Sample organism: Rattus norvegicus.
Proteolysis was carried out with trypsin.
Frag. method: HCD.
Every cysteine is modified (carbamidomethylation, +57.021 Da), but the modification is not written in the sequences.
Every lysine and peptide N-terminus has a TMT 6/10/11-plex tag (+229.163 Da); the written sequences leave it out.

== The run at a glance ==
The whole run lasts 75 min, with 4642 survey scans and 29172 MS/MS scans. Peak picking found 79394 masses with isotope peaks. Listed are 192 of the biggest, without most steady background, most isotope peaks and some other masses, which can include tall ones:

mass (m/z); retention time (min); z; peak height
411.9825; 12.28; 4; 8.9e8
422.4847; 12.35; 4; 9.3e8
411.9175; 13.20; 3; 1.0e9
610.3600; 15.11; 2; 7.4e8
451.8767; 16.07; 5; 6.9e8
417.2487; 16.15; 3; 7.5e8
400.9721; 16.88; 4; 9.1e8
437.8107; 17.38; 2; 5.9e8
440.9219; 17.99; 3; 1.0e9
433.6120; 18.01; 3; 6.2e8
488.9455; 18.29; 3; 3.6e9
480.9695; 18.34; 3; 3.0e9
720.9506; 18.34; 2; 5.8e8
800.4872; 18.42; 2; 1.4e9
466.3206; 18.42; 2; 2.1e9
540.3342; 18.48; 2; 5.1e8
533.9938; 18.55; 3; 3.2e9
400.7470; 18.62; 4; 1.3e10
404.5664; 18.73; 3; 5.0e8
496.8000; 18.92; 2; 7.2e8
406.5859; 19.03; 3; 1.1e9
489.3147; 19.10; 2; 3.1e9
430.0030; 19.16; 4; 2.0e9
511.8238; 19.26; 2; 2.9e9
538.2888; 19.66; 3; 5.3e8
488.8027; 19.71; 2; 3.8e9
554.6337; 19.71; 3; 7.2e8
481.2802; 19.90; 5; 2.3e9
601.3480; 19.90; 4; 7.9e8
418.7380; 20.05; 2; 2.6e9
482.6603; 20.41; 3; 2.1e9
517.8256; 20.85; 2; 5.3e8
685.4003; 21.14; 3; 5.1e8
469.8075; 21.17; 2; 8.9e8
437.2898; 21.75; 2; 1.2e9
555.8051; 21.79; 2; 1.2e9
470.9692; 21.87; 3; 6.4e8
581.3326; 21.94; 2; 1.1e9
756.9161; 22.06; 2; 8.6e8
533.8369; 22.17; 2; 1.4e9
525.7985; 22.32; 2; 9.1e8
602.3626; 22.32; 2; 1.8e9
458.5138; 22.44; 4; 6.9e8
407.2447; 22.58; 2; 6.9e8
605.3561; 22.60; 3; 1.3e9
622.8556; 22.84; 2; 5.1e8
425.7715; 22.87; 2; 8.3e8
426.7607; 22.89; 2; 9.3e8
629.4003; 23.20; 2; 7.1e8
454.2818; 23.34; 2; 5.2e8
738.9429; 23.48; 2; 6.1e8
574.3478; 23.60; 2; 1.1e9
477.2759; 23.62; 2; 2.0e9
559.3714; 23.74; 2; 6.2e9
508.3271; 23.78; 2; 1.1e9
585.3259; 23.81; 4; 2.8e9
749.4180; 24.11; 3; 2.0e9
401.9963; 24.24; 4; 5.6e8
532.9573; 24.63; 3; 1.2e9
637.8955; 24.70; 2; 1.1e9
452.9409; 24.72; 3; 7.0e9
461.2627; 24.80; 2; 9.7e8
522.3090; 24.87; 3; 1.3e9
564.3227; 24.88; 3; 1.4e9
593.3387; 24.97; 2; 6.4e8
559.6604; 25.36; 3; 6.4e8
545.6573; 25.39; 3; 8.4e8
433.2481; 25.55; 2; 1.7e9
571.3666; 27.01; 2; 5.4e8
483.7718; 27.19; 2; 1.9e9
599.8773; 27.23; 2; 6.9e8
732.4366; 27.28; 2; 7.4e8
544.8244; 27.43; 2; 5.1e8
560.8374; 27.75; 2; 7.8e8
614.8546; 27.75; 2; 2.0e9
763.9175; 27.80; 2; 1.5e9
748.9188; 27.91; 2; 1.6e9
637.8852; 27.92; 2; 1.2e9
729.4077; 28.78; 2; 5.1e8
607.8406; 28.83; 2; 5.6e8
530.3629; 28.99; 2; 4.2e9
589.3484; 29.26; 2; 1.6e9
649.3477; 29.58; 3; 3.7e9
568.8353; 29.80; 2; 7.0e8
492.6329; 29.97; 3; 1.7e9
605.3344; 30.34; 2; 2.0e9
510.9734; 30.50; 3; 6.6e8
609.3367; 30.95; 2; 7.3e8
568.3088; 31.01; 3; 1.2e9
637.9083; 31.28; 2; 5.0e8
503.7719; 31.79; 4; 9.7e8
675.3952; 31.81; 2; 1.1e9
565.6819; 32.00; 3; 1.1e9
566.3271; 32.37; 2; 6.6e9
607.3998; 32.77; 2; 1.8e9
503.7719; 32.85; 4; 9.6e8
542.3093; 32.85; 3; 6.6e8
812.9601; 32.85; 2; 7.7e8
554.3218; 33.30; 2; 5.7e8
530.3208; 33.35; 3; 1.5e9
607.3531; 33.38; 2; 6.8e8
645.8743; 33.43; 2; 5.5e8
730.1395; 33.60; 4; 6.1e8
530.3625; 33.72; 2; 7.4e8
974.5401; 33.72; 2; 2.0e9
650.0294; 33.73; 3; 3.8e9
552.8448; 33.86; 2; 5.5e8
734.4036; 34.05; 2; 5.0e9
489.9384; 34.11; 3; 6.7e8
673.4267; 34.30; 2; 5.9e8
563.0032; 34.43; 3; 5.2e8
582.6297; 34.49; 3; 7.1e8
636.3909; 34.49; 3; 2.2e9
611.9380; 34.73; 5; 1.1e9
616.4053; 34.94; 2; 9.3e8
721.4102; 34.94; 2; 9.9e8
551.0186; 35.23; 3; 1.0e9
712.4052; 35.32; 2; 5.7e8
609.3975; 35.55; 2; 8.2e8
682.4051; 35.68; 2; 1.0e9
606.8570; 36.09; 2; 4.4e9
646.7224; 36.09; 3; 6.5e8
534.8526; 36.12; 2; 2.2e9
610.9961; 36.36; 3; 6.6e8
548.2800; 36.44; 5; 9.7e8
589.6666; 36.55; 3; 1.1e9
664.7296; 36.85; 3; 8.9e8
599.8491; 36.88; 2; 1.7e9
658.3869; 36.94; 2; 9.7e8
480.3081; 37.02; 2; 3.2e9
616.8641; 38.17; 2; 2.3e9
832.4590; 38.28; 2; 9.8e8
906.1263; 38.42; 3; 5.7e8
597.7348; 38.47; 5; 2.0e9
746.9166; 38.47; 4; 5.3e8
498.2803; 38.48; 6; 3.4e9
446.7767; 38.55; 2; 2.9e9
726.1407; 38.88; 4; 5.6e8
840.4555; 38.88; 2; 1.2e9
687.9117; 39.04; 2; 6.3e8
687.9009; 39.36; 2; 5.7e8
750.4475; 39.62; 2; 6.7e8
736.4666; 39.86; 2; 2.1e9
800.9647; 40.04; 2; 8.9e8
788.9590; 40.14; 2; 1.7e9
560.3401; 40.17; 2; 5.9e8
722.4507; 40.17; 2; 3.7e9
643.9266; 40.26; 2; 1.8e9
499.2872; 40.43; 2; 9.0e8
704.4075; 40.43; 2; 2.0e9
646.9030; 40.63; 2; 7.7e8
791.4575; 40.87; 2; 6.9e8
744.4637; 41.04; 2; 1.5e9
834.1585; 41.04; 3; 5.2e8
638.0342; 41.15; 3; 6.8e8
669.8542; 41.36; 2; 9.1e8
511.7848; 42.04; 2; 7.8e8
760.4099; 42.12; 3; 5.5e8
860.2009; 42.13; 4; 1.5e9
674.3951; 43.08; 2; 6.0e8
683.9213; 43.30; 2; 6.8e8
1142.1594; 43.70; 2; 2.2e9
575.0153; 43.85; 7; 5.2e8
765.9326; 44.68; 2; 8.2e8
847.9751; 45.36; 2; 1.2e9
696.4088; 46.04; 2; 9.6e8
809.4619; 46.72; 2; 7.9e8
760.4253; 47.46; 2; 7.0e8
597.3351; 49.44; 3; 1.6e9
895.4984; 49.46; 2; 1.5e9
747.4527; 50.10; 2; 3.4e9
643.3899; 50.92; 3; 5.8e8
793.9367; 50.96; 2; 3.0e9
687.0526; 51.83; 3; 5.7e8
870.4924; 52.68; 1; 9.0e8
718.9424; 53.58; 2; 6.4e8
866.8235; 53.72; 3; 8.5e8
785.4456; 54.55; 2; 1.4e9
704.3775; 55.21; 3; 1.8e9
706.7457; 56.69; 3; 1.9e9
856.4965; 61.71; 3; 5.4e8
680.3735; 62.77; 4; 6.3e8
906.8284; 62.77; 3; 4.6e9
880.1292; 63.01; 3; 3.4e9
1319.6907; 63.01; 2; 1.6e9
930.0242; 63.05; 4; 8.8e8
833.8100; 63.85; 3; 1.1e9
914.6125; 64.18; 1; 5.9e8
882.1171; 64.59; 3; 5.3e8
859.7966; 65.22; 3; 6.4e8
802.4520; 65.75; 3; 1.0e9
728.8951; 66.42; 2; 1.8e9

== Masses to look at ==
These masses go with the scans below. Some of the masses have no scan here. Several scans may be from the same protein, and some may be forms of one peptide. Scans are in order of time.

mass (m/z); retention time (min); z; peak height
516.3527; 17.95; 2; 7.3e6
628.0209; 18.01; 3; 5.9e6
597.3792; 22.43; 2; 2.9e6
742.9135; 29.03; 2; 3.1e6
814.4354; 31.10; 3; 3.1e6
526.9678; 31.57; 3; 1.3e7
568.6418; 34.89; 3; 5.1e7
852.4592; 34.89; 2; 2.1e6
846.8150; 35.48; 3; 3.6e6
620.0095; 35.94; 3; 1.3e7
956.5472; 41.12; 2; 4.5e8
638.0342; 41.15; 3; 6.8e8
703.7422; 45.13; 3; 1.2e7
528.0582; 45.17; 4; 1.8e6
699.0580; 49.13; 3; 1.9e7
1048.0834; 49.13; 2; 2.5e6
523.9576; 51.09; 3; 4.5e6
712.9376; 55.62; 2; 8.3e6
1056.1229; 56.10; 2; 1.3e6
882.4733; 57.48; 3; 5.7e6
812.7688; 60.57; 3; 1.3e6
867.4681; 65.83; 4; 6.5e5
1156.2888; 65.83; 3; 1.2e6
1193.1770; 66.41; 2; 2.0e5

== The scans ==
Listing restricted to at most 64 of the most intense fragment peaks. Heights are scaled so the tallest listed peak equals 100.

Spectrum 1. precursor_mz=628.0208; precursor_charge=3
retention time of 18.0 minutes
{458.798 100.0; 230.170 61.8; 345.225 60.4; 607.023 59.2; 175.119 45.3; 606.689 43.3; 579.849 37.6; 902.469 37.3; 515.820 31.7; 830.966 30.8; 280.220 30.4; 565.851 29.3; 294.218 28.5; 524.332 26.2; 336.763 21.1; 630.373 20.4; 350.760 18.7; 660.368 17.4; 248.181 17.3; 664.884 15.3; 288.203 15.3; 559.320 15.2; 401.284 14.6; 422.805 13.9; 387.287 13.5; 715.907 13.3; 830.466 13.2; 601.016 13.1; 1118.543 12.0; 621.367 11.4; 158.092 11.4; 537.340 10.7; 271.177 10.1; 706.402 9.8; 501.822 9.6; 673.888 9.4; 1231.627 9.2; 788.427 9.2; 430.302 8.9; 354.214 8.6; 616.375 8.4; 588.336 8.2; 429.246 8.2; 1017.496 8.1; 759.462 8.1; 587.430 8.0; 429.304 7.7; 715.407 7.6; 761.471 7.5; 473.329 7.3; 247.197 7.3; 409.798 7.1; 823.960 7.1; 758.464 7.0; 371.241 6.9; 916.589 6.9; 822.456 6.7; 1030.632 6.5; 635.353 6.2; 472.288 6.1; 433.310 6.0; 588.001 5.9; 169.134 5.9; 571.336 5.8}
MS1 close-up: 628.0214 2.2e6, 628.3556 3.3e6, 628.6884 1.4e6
Labelled peaks:
ion	m/z
y(1)	175.119
y(2)	288.203
b(1)	587.430
b(1)++	294.218
b(2)++	350.760
b(3)++	401.284
b(4)	916.589
b(4)++	458.798
b(5)	1030.632
b(5)++	515.820
b(6)++	579.849
b(7)++	630.373
b(8)++	673.888
y(1)-NH3	158.092
y(2)-NH3	271.177
y(3)-CH4SO	371.241
y(4)-CH4SO	472.288
y(5)-CH4SO	559.320
y(6)-CH4SO	660.368
y(7)-CH4SO	788.427
y(8)-CH4SO	902.469
y(9)-CH4SO	1017.496
y(10)-CH4SO	1118.543
y(11)-CH4SO	1231.627
b(6)-NH3++	571.336
b(7)-H2O++	621.367
b(8)-H2O++	664.884
b(9)-H2O++	715.407
precursor-CH4SO+++	606.689
whole tag	230.170
precursor-CH4SO+++ isotope	607.023
First choice: KLTDNQTSTM[Oxidation]IR (99%)

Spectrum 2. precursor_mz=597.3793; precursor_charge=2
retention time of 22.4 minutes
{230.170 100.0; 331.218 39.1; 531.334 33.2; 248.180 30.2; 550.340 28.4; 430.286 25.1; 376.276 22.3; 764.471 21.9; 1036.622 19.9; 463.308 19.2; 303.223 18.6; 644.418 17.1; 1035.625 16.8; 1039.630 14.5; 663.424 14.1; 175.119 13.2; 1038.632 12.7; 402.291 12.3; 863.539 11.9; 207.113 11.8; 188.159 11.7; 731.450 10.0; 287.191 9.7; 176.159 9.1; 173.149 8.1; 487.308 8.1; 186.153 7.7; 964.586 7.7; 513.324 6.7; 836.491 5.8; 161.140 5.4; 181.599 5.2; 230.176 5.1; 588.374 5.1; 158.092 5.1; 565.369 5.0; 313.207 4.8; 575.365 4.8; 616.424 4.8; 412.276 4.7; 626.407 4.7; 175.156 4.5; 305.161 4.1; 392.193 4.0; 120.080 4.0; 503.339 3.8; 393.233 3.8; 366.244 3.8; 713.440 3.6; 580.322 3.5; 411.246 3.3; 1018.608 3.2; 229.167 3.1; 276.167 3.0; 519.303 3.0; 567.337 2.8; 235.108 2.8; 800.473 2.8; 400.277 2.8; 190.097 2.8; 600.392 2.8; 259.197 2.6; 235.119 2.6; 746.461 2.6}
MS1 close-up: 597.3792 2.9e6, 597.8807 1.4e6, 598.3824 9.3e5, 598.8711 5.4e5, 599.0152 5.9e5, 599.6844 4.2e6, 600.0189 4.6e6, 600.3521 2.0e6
Labelled peaks:
ion	m/z
y(1)	376.276
y(2)	463.308
y(3)	550.340
y(4)	663.424
y(5)	764.471
y(6)	863.539
b(1)	331.218
b(2)	430.286
b(3)	531.334
b(4)	644.418
b(5)	731.450
y(5)-H2O	746.461
b(2)-H2O	412.276
b(3)-H2O	513.324
b(4)-H2O	626.407
b(5)-H2O	713.440
b(6)-H2O	800.473
a(1)	303.223
a(2)	402.291
a(3)	503.339
a(4)	616.424
precursor-H2O++	588.374
whole tag	230.170
First choice: TVTLSSK (80%); else TVTISSK (20%)
Leucine and isoleucine cannot be told apart here.

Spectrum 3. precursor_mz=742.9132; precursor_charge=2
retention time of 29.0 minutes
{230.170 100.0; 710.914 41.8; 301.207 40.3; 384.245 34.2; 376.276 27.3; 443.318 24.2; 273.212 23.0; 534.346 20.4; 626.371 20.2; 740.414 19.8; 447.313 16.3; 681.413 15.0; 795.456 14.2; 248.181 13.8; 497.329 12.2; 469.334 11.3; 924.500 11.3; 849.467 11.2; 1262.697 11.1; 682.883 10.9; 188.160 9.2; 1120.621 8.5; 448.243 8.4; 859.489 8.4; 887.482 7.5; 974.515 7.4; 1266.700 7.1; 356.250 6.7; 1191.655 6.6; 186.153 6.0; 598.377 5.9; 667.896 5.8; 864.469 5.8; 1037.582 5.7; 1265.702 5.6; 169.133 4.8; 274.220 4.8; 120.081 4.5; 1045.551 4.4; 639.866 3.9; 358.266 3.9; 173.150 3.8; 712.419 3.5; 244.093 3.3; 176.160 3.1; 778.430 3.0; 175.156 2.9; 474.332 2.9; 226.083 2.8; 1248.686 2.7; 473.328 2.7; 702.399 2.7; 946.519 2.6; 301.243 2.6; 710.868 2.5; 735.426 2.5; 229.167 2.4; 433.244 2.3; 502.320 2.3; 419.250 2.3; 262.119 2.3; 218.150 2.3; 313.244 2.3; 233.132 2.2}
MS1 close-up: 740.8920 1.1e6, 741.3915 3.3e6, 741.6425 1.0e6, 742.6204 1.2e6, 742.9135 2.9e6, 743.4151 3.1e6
Labelled peaks:
ion	m/z
y(1)	376.276
y(2)	447.313
y(3)	534.346
y(4)	681.413
y(5)	795.456
y(6)	924.500
y(7)	1037.582
b(1)	301.207
b(2)	448.243
y(1)-H2O	358.266
y(5)-NH3	778.430
y(8)-CH4SO	1120.621
b(2)-CH4SO	384.245
b(3)-CH4SO	497.329
b(4)-CH4SO	626.371
b(5)-CH4SO	740.414
b(6)-CH4SO	887.482
b(7)-CH4SO	974.515
b(8)-CH4SO	1045.551
a(1)	273.212
precursor-CH4SO++	710.914
imm. F	120.081
whole tag	230.170
First choice: AM[Oxidation]IENFSAK (99%)

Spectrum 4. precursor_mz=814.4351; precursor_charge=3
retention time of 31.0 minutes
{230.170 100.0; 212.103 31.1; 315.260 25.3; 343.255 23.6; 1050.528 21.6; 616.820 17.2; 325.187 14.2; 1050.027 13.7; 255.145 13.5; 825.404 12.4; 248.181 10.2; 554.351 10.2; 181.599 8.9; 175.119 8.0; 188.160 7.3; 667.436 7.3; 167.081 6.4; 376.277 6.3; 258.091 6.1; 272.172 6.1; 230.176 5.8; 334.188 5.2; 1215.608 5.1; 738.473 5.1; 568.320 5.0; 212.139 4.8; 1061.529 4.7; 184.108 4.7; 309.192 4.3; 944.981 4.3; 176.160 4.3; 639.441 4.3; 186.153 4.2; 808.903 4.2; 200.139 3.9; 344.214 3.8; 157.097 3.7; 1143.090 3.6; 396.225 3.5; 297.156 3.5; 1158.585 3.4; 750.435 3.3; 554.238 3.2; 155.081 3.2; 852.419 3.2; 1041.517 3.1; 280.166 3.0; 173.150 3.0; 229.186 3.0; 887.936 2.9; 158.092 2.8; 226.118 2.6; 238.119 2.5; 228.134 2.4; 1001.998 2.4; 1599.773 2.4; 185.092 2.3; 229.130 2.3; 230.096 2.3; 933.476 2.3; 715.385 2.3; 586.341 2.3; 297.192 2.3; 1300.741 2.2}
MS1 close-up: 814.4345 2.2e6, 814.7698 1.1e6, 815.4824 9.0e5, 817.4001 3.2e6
Labelled peaks:
ion	m/z
y(1)	175.119
y(2)	272.172
y(6)	568.320
y(8)	825.404
y(12)++	616.820
y(16)++	808.903
y(17)++	852.419
y(18)++	887.936
y(21)++	1050.027
b(1)	343.255
b(3)	554.351
b(4)	667.436
b(5)	738.473
y(1)-NH3	158.092
y(2)-NH3	255.145
y(10)-NH3	1061.529
y(11)-NH3	1158.585
y(12)-NH3	1215.608
y(16)-NH3	1599.773
a(1)	315.260
a(4)	639.441
int PGA	226.118
int PGAA	297.156
int PNL	325.187
int PNLA	396.225
int PCPGAA	554.238
whole tag	230.170
y(21)++ isotope	1050.528
First choice: LPNLASPSAEGPPRPCPGAAPR (90%)

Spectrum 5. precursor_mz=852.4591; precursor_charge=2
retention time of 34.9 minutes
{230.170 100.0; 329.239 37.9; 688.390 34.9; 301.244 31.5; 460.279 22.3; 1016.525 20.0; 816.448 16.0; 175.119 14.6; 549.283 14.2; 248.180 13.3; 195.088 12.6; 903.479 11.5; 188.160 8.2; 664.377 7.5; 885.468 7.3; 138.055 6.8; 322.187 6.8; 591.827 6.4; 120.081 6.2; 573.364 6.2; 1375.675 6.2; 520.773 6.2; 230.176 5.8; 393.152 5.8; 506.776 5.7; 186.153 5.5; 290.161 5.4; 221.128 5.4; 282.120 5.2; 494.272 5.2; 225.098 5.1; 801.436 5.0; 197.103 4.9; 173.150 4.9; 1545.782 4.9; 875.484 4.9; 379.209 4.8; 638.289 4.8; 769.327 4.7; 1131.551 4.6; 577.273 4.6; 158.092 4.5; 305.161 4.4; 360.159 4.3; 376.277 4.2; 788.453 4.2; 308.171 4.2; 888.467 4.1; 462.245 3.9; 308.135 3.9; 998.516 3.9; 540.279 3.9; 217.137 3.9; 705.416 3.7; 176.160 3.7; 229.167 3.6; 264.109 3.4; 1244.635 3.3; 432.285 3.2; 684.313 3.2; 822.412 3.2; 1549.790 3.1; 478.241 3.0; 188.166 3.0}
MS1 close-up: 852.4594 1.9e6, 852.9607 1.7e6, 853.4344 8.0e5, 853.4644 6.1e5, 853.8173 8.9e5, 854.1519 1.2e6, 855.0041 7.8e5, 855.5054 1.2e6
Labelled peaks:
ion	m/z
y(1)	175.119
y(2)	322.187
y(4)	494.272
y(6)	664.377
y(7)	801.436
y(8)	888.467
y(9)	1016.525
y(10)	1131.551
y(11)	1244.635
y(12)	1375.675
b(1)	329.239
b(2)	460.279
b(3)	573.364
b(4)	688.390
b(5)	816.448
b(6)	903.479
b(7)++	520.773
b(8)++	549.283
y(1)-NH3	158.092
y(2)-NH3	305.161
y(9)-H2O	998.516
b(6)-H2O	885.468
b(8)-H2O++	540.279
a(1)	301.244
a(2)	432.285
a(5)	788.453
a(6)	875.484
int HG	195.088
int SH-CO	197.103
int SH	225.098
int SHG-H2O	264.109
int SHG	282.120
int HGL	308.171
int MLD	360.159
int HGLA	379.209
imm. F	120.081
whole tag	230.170
First choice: VMLDQSHGLATFR (99%)

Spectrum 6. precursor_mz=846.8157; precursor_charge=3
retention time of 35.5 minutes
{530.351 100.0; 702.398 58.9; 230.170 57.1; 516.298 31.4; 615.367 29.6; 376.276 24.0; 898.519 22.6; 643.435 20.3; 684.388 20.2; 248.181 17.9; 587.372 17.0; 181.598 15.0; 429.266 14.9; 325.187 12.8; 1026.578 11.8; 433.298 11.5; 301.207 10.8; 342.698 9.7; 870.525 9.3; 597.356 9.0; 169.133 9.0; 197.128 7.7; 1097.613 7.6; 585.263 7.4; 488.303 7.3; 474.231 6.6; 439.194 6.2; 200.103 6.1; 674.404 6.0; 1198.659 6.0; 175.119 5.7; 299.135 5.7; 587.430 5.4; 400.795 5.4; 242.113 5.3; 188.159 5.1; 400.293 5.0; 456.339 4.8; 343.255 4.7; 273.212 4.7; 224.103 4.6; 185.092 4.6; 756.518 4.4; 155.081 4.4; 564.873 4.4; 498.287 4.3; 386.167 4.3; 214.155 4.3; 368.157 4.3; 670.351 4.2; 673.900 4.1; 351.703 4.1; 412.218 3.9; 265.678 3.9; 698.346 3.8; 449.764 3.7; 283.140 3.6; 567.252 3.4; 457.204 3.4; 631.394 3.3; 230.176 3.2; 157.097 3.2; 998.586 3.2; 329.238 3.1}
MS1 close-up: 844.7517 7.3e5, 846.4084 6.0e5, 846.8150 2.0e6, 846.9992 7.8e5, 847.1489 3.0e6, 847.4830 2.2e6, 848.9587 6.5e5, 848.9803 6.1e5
Labelled peaks:
ion	m/z
y(1)	376.276
y(2)	433.298
y(3)	530.351
y(3)++	265.678
y(4)	643.435
y(5)	756.518
b(1)	301.207
b(2)	429.266
b(3)	516.298
b(4)	615.367
b(5)	702.398
b(7)	898.519
b(8)	1026.578
b(9)	1097.613
b(10)	1198.659
b(3)-H2O	498.287
b(4)-H2O	597.356
b(5)-H2O	684.388
a(1)	273.212
a(3)	488.303
a(4)	587.372
a(5)	674.404
a(7)	870.525
a(8)	998.586
int PG	155.081
int SP-CO	157.097
int PV-CO	169.133
int SP	185.092
int PV	197.128
int QA	200.103
int PSG-H2O	224.103
int PSG	242.113
int PSGG	299.135
int PVQ	325.187
int PSGGS	386.167
int SPVQ	412.218
int PSGGSA	457.204
whole tag	230.170
First choice: AQSVSPVQATPSGGSAQLLPGK (99%)

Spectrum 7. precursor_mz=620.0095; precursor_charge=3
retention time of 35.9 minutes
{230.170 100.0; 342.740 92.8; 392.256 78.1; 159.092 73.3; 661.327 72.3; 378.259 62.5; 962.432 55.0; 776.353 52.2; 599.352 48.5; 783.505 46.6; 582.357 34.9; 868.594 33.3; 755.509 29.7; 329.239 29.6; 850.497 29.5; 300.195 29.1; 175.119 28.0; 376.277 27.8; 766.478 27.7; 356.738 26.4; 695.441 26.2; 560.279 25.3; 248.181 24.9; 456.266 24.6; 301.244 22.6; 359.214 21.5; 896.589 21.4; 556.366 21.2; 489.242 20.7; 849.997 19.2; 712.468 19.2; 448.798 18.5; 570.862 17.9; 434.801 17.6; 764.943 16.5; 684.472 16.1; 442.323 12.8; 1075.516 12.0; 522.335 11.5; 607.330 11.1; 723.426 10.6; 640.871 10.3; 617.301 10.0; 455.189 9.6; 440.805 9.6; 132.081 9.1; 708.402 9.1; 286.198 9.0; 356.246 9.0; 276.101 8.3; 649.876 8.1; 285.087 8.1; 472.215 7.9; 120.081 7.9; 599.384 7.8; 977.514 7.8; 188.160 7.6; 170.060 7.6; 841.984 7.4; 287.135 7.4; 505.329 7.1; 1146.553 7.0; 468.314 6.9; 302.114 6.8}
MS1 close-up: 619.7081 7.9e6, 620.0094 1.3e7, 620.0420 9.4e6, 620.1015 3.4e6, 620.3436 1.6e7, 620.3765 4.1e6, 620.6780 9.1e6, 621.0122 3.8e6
Labelled peaks:
ion	m/z
y(1)	175.119
y(4)	489.242
y(5)	560.279
y(6)	661.327
y(7)	776.353
y(8)	962.432
y(9)	1075.516
y(10)	1146.553
b(3)	599.384
b(3)++	300.195
b(4)	712.468
b(4)++	356.738
b(5)	783.505
b(5)++	392.256
b(6)	896.589
b(6)++	448.798
b(8)++	599.352
b(9)++	649.876
y(2)-NH3	287.135
y(4)-NH3	472.215
b(2)-NH3	468.314
b(3)-NH3	582.357
b(4)-NH3	695.441
b(5)-NH3	766.478
b(9)-H2O++	640.871
a(4)	684.472
a(5)	755.509
a(6)	868.594
int WD	302.114
imm. W	159.092
whole tag	230.170
First choice: RVNLAIWDTAGQER (99%)

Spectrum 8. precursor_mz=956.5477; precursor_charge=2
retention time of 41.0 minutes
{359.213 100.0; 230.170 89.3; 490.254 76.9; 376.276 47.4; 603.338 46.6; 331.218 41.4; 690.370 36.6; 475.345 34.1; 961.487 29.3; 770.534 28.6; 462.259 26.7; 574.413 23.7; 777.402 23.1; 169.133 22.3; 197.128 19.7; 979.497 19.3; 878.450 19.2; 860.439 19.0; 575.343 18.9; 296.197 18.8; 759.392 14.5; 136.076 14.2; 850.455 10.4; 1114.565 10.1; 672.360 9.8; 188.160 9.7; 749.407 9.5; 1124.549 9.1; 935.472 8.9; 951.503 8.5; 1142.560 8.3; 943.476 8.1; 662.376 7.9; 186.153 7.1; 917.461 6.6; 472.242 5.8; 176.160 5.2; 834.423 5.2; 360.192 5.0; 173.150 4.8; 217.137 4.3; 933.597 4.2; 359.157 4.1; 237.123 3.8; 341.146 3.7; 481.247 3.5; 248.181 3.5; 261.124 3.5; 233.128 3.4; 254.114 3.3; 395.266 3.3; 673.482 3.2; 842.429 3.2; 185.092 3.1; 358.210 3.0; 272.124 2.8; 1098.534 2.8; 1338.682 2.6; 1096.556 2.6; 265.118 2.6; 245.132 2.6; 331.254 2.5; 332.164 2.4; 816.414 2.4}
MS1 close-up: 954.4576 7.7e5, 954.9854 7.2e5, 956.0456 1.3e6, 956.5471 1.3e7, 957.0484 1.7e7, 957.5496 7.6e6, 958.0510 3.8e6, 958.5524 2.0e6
Labelled peaks:
ion	m/z
y(1)	376.276
y(2)	475.345
y(3)	574.413
y(4)	673.482
y(5)	770.534
y(6)	933.597
b(1)	359.213
b(2)	490.254
b(3)	603.338
b(4)	690.370
b(5)	777.402
b(6)	878.450
b(7)	979.497
b(8)	1142.560
b(10)	1338.682
b(2)-H2O	472.242
b(4)-H2O	672.360
b(5)-H2O	759.392
b(6)-H2O	860.439
b(7)-H2O	961.487
b(8)-H2O	1124.549
a(1)	331.218
a(2)	462.259
a(3)	575.343
a(4)	662.376
a(5)	749.407
a(6)	850.455
a(7)	951.503
a(8)	1114.565
int PV-CO	169.133
int PV	197.128
int ML-CO	217.137
int YP-CO	233.128
int TY-CO	237.123
int ML	245.132
int YP	261.124
int TY	265.118
int PVV	296.197
int MLS	332.164
int YPV	360.192
int PVVV	395.266
imm. Y	136.076
whole tag	230.170
First choice: EMLSSTTYPVVVK (99%)

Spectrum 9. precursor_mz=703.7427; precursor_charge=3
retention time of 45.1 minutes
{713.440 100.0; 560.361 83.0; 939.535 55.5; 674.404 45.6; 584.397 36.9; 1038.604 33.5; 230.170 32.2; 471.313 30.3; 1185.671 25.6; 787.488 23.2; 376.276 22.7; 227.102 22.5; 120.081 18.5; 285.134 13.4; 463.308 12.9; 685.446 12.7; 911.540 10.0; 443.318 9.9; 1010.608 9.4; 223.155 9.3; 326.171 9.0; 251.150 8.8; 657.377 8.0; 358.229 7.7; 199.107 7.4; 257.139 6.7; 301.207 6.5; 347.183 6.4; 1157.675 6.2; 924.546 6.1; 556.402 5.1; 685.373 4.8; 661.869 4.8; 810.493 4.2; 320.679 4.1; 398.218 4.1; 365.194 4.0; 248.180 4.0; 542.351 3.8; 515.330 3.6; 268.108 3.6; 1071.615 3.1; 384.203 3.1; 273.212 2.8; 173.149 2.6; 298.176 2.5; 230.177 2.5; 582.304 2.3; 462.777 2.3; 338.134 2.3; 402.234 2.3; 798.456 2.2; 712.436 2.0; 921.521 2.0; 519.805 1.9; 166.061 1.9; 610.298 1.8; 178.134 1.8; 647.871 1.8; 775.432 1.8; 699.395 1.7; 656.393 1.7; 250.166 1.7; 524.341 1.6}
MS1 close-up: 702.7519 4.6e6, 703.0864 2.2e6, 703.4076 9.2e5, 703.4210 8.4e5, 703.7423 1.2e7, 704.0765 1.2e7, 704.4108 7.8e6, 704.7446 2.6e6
Labelled peaks:
ion	m/z
y(1)	376.276
y(2)	463.308
y(3)	560.361
y(4)	674.404
y(5)	787.488
y(6)	924.546
y(6)++	462.777
y(7)	1071.615
b(1)	301.207
b(2)	358.229
b(3)	471.313
b(4)	584.397
b(5)	713.440
b(6)	810.493
b(7)	939.535
b(8)	1038.604
b(9)	1185.671
b(10)++	661.869
b(12)++	775.432
y(2)-H2O++	223.155
y(3)-H2O	542.351
y(4)-H2O	656.393
y(4)-NH3	657.377
b(7)-H2O	921.521
a(1)	273.212
a(3)	443.318
a(4)	556.402
a(5)	685.446
a(7)	911.540
a(8)	1010.608
a(9)	1157.675
int EP-CO	199.107
int EP	227.102
int HL	251.150
int FH-CO	257.139
int FH	285.134
int PEV	326.171
int HLN	365.194
int VFH	384.203
int FHL	398.218
int PEVFH	610.298
imm. F	120.081
whole tag	230.170
First choice: AGLLEPEVFHLNPSK (99%)

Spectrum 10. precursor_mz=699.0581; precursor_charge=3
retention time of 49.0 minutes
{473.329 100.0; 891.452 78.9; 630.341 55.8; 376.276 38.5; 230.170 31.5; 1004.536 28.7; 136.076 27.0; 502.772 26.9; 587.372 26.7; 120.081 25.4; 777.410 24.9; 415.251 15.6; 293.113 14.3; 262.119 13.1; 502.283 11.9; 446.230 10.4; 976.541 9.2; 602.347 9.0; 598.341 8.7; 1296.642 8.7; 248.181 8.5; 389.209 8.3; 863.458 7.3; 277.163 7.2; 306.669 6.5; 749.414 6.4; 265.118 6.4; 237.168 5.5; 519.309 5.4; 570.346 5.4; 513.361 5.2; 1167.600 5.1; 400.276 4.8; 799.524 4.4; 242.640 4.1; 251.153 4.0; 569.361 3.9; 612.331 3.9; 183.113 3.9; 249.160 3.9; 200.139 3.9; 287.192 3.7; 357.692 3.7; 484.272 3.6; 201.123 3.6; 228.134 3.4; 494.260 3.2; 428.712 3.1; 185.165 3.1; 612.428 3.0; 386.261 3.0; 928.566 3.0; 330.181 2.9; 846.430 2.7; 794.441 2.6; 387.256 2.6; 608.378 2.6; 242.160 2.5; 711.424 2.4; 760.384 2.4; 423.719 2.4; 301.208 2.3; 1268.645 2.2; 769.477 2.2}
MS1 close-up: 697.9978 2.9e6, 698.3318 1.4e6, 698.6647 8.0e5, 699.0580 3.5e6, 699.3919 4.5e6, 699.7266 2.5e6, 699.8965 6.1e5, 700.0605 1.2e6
Labelled peaks:
ion	m/z
y(1)	376.276
y(2)	473.329
y(2)++	237.168
y(3)	587.372
y(5)	799.524
y(6)	928.566
b(1)	287.192
b(2)	415.251
b(3)	502.283
b(4)	630.341
b(5)	777.410
b(6)	891.452
b(7)	1004.536
b(8)	1167.600
b(9)	1296.642
y(3)-H2O	569.361
y(3)-NH3	570.346
b(3)-H2O	484.272
b(4)-H2O	612.331
b(5)-NH3	760.384
a(2)	387.256
a(4)	602.347
a(5)	749.414
a(6)	863.458
a(7)	976.541
a(9)	1268.645
int NI-CO	200.139
int NI	228.134
int FN	262.119
int YE-CO	265.118
int YE	293.113
imm. F	120.081
imm. Y	136.076
whole tag	230.170
First choice: GQSQFNIYEVINPK (99%)

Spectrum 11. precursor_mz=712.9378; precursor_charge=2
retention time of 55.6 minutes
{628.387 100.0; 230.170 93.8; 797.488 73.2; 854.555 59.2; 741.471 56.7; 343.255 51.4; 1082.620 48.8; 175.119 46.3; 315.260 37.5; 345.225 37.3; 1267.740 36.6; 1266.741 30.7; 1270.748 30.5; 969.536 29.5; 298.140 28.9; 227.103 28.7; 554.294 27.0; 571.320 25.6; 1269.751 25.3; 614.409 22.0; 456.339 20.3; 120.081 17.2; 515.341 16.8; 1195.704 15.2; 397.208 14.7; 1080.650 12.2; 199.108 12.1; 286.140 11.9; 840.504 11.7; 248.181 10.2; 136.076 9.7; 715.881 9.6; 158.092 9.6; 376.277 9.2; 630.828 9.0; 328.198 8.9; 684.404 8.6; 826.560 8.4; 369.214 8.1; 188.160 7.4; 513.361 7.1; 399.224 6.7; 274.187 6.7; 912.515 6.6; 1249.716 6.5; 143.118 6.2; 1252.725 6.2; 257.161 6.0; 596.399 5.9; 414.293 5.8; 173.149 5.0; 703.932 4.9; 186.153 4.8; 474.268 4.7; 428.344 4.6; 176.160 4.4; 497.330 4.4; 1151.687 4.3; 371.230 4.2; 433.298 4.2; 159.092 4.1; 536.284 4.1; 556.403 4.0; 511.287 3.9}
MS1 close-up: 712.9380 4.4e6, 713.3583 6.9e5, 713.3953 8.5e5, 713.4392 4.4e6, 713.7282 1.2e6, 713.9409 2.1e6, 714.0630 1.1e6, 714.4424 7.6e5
Labelled peaks:
ion	m/z
y(1)	175.119
y(2)	274.187
y(3)	345.225
y(4)	474.268
y(5)	571.320
y(6)	684.404
y(7)	797.488
y(8)	912.515
y(9)	969.536
y(10)	1082.620
b(1)	343.255
b(2)	456.339
b(3)	513.361
b(4)	628.387
b(5)	741.471
b(6)	854.555
b(8)	1080.650
b(9)	1151.687
y(1)-NH3	158.092
y(2)-NH3	257.161
y(3)-NH3	328.198
y(5)-NH3	554.294
a(1)	315.260
a(2)	428.344
a(6)	826.560
precursor-H2O++	703.932
int PE-CO	199.108
int PE	227.103
int LGD	286.140
int PEA	298.140
int PEAV	397.208
int LGDL	399.224
whole tag	230.170
First choice: LLGDLLPEAVR (99%)

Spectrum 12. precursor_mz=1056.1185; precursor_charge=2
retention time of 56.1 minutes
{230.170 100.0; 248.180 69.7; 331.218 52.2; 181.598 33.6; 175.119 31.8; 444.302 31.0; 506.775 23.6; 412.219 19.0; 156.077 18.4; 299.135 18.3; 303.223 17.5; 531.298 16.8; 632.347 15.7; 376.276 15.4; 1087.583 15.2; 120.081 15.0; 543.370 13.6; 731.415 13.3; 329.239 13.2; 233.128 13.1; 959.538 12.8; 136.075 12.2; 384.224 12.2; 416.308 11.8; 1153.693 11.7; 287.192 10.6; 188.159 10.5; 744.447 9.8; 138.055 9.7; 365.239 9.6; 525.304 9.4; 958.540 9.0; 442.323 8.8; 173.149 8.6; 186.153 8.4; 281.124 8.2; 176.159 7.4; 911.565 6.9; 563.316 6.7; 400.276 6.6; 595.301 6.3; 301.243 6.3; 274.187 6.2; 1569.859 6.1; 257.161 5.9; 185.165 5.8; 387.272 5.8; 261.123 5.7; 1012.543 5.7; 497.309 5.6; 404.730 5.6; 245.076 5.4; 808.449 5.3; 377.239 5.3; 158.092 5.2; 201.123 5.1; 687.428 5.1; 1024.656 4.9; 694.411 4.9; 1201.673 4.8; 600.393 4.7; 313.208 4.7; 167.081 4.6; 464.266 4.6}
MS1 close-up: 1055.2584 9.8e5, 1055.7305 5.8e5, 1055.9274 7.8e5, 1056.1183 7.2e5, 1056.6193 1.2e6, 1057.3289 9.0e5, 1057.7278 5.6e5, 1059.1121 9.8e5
Labelled peaks:
ion	m/z
y(1)	175.119
y(2)	274.187
y(3)	387.272
y(8)	911.565
y(9)	1024.656
y(10)	1153.693
b(1)	331.218
b(2)	444.302
b(3)	543.370
b(4)	600.393
b(5)	687.428
b(6)	744.447
b(8)	958.540
b(9)	1087.583
y(1)-NH3	158.092
y(2)-NH3	257.161
a(1)	303.223
a(2)	416.308
int PSN-H2O	281.124
int PSN	299.135
int LPSN	412.219
int PSNIL	525.304
whole tag	230.170
First choice: TLVGSGVDELPSNILLVR (99%)

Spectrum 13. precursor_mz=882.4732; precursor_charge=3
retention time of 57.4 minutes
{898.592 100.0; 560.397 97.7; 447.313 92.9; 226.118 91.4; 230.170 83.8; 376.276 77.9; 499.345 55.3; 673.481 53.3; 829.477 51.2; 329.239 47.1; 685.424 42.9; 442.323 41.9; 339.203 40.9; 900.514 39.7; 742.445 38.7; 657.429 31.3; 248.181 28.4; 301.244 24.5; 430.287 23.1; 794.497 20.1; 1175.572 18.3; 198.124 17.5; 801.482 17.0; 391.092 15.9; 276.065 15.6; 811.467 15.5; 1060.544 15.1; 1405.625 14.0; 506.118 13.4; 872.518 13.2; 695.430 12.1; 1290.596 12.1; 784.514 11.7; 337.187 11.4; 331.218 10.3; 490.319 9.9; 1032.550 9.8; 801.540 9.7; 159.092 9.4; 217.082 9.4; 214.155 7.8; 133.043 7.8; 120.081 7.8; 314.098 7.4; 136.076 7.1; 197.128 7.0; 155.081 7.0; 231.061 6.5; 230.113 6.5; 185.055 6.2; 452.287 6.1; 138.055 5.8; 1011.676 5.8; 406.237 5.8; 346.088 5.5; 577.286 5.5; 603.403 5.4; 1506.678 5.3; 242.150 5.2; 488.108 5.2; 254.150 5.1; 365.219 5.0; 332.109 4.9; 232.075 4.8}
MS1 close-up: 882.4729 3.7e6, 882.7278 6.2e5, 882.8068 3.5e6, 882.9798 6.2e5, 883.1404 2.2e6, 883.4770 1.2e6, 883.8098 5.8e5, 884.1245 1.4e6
Labelled peaks:
ion	m/z
y(1)	376.276
y(2)	447.313
y(3)	560.397
y(4)	673.481
y(5)	801.540
y(6)	898.592
y(7)	1011.676
b(1)	329.239
b(2)	442.323
b(3)	499.345
b(4)	685.424
b(5)	742.445
b(6)	829.477
b(7)	900.514
b(8)	1060.544
b(9)	1175.572
b(10)	1290.596
b(11)	1405.625
b(12)	1506.678
y(2)-NH3	430.287
y(5)-NH3	784.514
b(6)-H2O	811.467
a(1)	301.244
a(4)	657.429
a(6)	801.482
a(7)	872.518
a(8)	1032.550
int PQ-CO	198.124
int QL-CO	214.155
int DT	217.082
int PQ	226.118
int TQ	230.113
int DD	231.061
int AC	232.075
int QL	242.150
int CD	276.065
int DDT-H2O	314.098
int DDT	332.109
int QLP	339.203
int DDD	346.088
int CDD	391.092
int LPQI	452.287
int CDDD	506.118
imm. C(cam)	133.043
imm. W	159.092
whole tag	230.170
First choice: VLGWGSACDDDTQLPQILAK (99%)

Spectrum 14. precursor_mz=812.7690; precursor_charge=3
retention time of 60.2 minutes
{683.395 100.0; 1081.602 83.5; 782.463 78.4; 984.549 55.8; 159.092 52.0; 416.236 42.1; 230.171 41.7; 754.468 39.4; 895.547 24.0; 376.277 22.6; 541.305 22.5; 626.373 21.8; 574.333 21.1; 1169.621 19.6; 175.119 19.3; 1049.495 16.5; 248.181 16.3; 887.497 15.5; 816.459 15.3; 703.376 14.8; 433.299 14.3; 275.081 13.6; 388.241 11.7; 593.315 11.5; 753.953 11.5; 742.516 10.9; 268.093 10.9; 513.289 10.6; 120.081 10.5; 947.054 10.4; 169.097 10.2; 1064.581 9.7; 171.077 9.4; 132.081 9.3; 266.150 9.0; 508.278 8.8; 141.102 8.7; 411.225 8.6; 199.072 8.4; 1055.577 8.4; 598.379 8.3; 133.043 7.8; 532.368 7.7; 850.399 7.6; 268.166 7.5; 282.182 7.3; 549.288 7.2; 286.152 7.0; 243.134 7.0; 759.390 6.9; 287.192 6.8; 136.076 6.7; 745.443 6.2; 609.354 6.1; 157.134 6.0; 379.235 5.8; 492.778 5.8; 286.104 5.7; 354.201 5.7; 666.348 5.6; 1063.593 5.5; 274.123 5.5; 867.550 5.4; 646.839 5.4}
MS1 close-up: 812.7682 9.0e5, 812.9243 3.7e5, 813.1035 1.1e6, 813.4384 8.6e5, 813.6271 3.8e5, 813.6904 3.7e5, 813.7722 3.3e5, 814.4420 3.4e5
Labelled peaks:
ion	m/z
y(1)	175.119
y(5)	574.333
y(6)	703.376
y(7)	816.459
y(8)	887.497
y(9)	984.549
y(9)++	492.778
y(10)	1081.602
y(10)++	541.305
b(1)	287.192
b(2)	416.236
b(3)	513.289
b(4)	626.373
b(5)	683.395
b(6)	782.463
b(7)	895.547
b(8)	1055.577
b(9)	1169.621
y(2)-NH3	286.152
y(10)-H2O	1063.593
y(10)-NH3	1064.581
a(2)	388.241
a(4)	598.379
a(6)	754.468
a(7)	867.550
int PA-CO	141.102
int PA	169.097
int LE	243.134
int PPA	266.150
int PLG	268.166
int IC	274.123
int CN	275.081
int PAL	282.182
int PPAL	379.235
int PALE	411.225
int PPALE	508.278
imm. C(cam)	133.043
imm. W	159.092
whole tag	230.171
First choice: GEPLGVICNWPPALESALQR (99%)

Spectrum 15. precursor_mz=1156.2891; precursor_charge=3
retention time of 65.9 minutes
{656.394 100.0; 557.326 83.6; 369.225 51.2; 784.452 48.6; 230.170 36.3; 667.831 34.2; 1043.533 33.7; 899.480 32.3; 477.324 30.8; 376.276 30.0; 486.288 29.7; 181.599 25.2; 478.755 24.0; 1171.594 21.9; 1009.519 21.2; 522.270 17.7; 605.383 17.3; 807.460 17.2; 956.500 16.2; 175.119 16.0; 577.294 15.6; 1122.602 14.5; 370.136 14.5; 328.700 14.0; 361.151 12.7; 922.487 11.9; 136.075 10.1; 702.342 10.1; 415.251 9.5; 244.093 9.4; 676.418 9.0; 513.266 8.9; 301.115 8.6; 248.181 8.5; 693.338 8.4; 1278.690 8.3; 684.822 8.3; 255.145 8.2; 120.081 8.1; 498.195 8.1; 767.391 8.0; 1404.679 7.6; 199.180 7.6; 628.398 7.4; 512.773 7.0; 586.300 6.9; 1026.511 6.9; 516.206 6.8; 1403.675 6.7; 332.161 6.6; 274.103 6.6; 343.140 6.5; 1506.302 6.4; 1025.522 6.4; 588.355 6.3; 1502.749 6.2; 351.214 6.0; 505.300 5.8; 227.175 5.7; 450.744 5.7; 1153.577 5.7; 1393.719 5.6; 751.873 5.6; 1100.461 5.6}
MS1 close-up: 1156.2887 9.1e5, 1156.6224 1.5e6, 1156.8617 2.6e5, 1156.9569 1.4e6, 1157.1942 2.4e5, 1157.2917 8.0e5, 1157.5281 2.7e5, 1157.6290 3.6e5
Labelled peaks:
ion	m/z
y(1)	376.276
y(2)	477.324
y(3)	605.383
y(4)	676.418
y(5)	807.460
y(6)	922.487
y(7)	1009.519
y(8)	1122.602
y(10)	1278.690
y(11)	1393.719
b(2)	415.251
b(3)	486.288
b(4)	557.326
b(5)	656.394
b(6)	784.452
b(7)	899.480
b(8)	956.500
b(9)	1043.533
b(10)	1171.594
y(3)-NH3	588.355
b(9)-H2O	1025.522
b(9)-NH3	1026.511
b(10)-H2O	1153.577
b(12)-H2O	1403.675
b(13)-H2O	1502.749
a(5)	628.398
int LL-CO	199.180
int LL	227.175
int QD	244.093
int TDG	274.103
int QDG	301.115
imm. Y	136.075
whole tag	230.170
b(12)-H2O isotope	1404.679
First choice: NAAAVQDGSQYSVLLIITDGVISDMAQTK (99%)

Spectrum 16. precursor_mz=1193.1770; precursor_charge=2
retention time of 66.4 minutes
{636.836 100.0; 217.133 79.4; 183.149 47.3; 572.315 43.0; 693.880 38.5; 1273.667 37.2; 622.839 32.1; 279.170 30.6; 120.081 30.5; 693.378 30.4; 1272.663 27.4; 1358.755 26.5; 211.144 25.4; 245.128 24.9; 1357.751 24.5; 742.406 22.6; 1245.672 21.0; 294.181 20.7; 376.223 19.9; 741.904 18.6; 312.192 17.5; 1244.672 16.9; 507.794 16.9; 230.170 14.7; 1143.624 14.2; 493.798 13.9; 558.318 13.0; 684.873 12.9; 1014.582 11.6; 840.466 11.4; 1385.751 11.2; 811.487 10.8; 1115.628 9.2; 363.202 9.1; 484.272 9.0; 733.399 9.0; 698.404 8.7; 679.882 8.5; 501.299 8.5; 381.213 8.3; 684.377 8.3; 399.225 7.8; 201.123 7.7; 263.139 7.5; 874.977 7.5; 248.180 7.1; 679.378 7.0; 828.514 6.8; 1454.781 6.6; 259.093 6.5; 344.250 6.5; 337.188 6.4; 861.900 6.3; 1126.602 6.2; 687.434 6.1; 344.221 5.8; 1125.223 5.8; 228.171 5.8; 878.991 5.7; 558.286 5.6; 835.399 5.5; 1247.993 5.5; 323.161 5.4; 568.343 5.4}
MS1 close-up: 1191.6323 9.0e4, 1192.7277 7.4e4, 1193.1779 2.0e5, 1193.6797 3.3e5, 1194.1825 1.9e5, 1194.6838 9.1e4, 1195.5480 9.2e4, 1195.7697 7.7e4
Labelled peaks:
ion	m/z
y(2)	279.170
y(3)	376.223
b(2)	501.299
b(5)	828.514
b(7)	1014.582
b(8)	1143.624
b(9)	1272.663
b(9)++	636.836
b(10)	1385.751
b(10)++	693.378
b(11)++	741.904
b(2)-NH3	484.272
b(4)-NH3	698.404
b(5)-NH3	811.487
b(8)-NH3	1126.602
b(10)-H2O++	684.377
a(8)	1115.628
a(9)	1244.672
a(10)	1357.751
int PLT-H2O	294.181
int PLT	312.192
int PLTS	399.225
imm. F	120.081
whole tag	230.170
b(10)-H2O++ isotope	684.873
b(10)++ isotope	693.880
b(11)++ isotope	742.406
a(9) isotope	1245.672
b(9) isotope	1273.667
a(10) isotope	1358.755
First choice: RDTLLGEEELPLTSLLPFL (99%)

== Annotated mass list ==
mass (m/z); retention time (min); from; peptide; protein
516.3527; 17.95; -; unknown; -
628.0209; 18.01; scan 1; KLTDNQTSTM[Oxidation]IR; Ago2
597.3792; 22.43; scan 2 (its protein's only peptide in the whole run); TVTLSSK (I or L uncertain); Zc3h11a (rests on one peptide)
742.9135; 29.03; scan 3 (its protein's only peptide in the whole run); AM[Oxidation]IENFSAK; Naa11 (rests on one peptide)
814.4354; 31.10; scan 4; LPNLASPSAEGPPRPCPGAAPR; Tom1
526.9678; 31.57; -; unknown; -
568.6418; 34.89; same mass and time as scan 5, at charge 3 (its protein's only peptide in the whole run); VMLDQSHGLATFR; Ggact (rests on one peptide)
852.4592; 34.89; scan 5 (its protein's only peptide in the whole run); VMLDQSHGLATFR; Ggact (rests on one peptide)
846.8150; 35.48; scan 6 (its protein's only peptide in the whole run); AQSVSPVQATPSGGSAQLLPGK; Cic (rests on one peptide)
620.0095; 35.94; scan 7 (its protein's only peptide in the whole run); RVNLAIWDTAGQER; Rab21 (rests on one peptide)
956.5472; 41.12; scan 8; EMLSSTTYPVVVK; Syn1
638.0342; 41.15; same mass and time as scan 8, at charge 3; EMLSSTTYPVVVK; Syn1
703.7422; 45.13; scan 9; AGLLEPEVFHLNPSK; Cpt2
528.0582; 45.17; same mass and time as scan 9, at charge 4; AGLLEPEVFHLNPSK; Cpt2
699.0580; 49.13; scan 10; GQSQFNIYEVINPK; Cpne5
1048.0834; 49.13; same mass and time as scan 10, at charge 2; GQSQFNIYEVINPK; Cpne5
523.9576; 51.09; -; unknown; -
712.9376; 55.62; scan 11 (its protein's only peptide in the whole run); LLGDLLPEAVR; Irf2bpl (rests on one peptide)
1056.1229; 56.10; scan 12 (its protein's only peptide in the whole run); TLVGSGVDELPSNILLVR; Sh3rf1 (rests on one peptide)
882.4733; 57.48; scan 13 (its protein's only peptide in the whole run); VLGWGSACDDDTQLPQILAK; Dgkd (rests on one peptide)
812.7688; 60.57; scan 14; GEPLGVICNWPPALESALQR; Dip2b
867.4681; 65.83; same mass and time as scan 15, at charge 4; NAAAVQDGSQYSVLLIITDGVISDMAQTK; Cpne5
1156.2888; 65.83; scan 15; NAAAVQDGSQYSVLLIITDGVISDMAQTK; Cpne5
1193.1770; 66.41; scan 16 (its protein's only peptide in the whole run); RDTLLGEEELPLTSLLPFL; C2cd4c (rests on one peptide)

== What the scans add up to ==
- Scans 10 and 15: 2 peptides of Copine-5 (Cpne5, A0A8I6A0U5). These scans cover residues 294-307 and 461-489 of its 610 residues.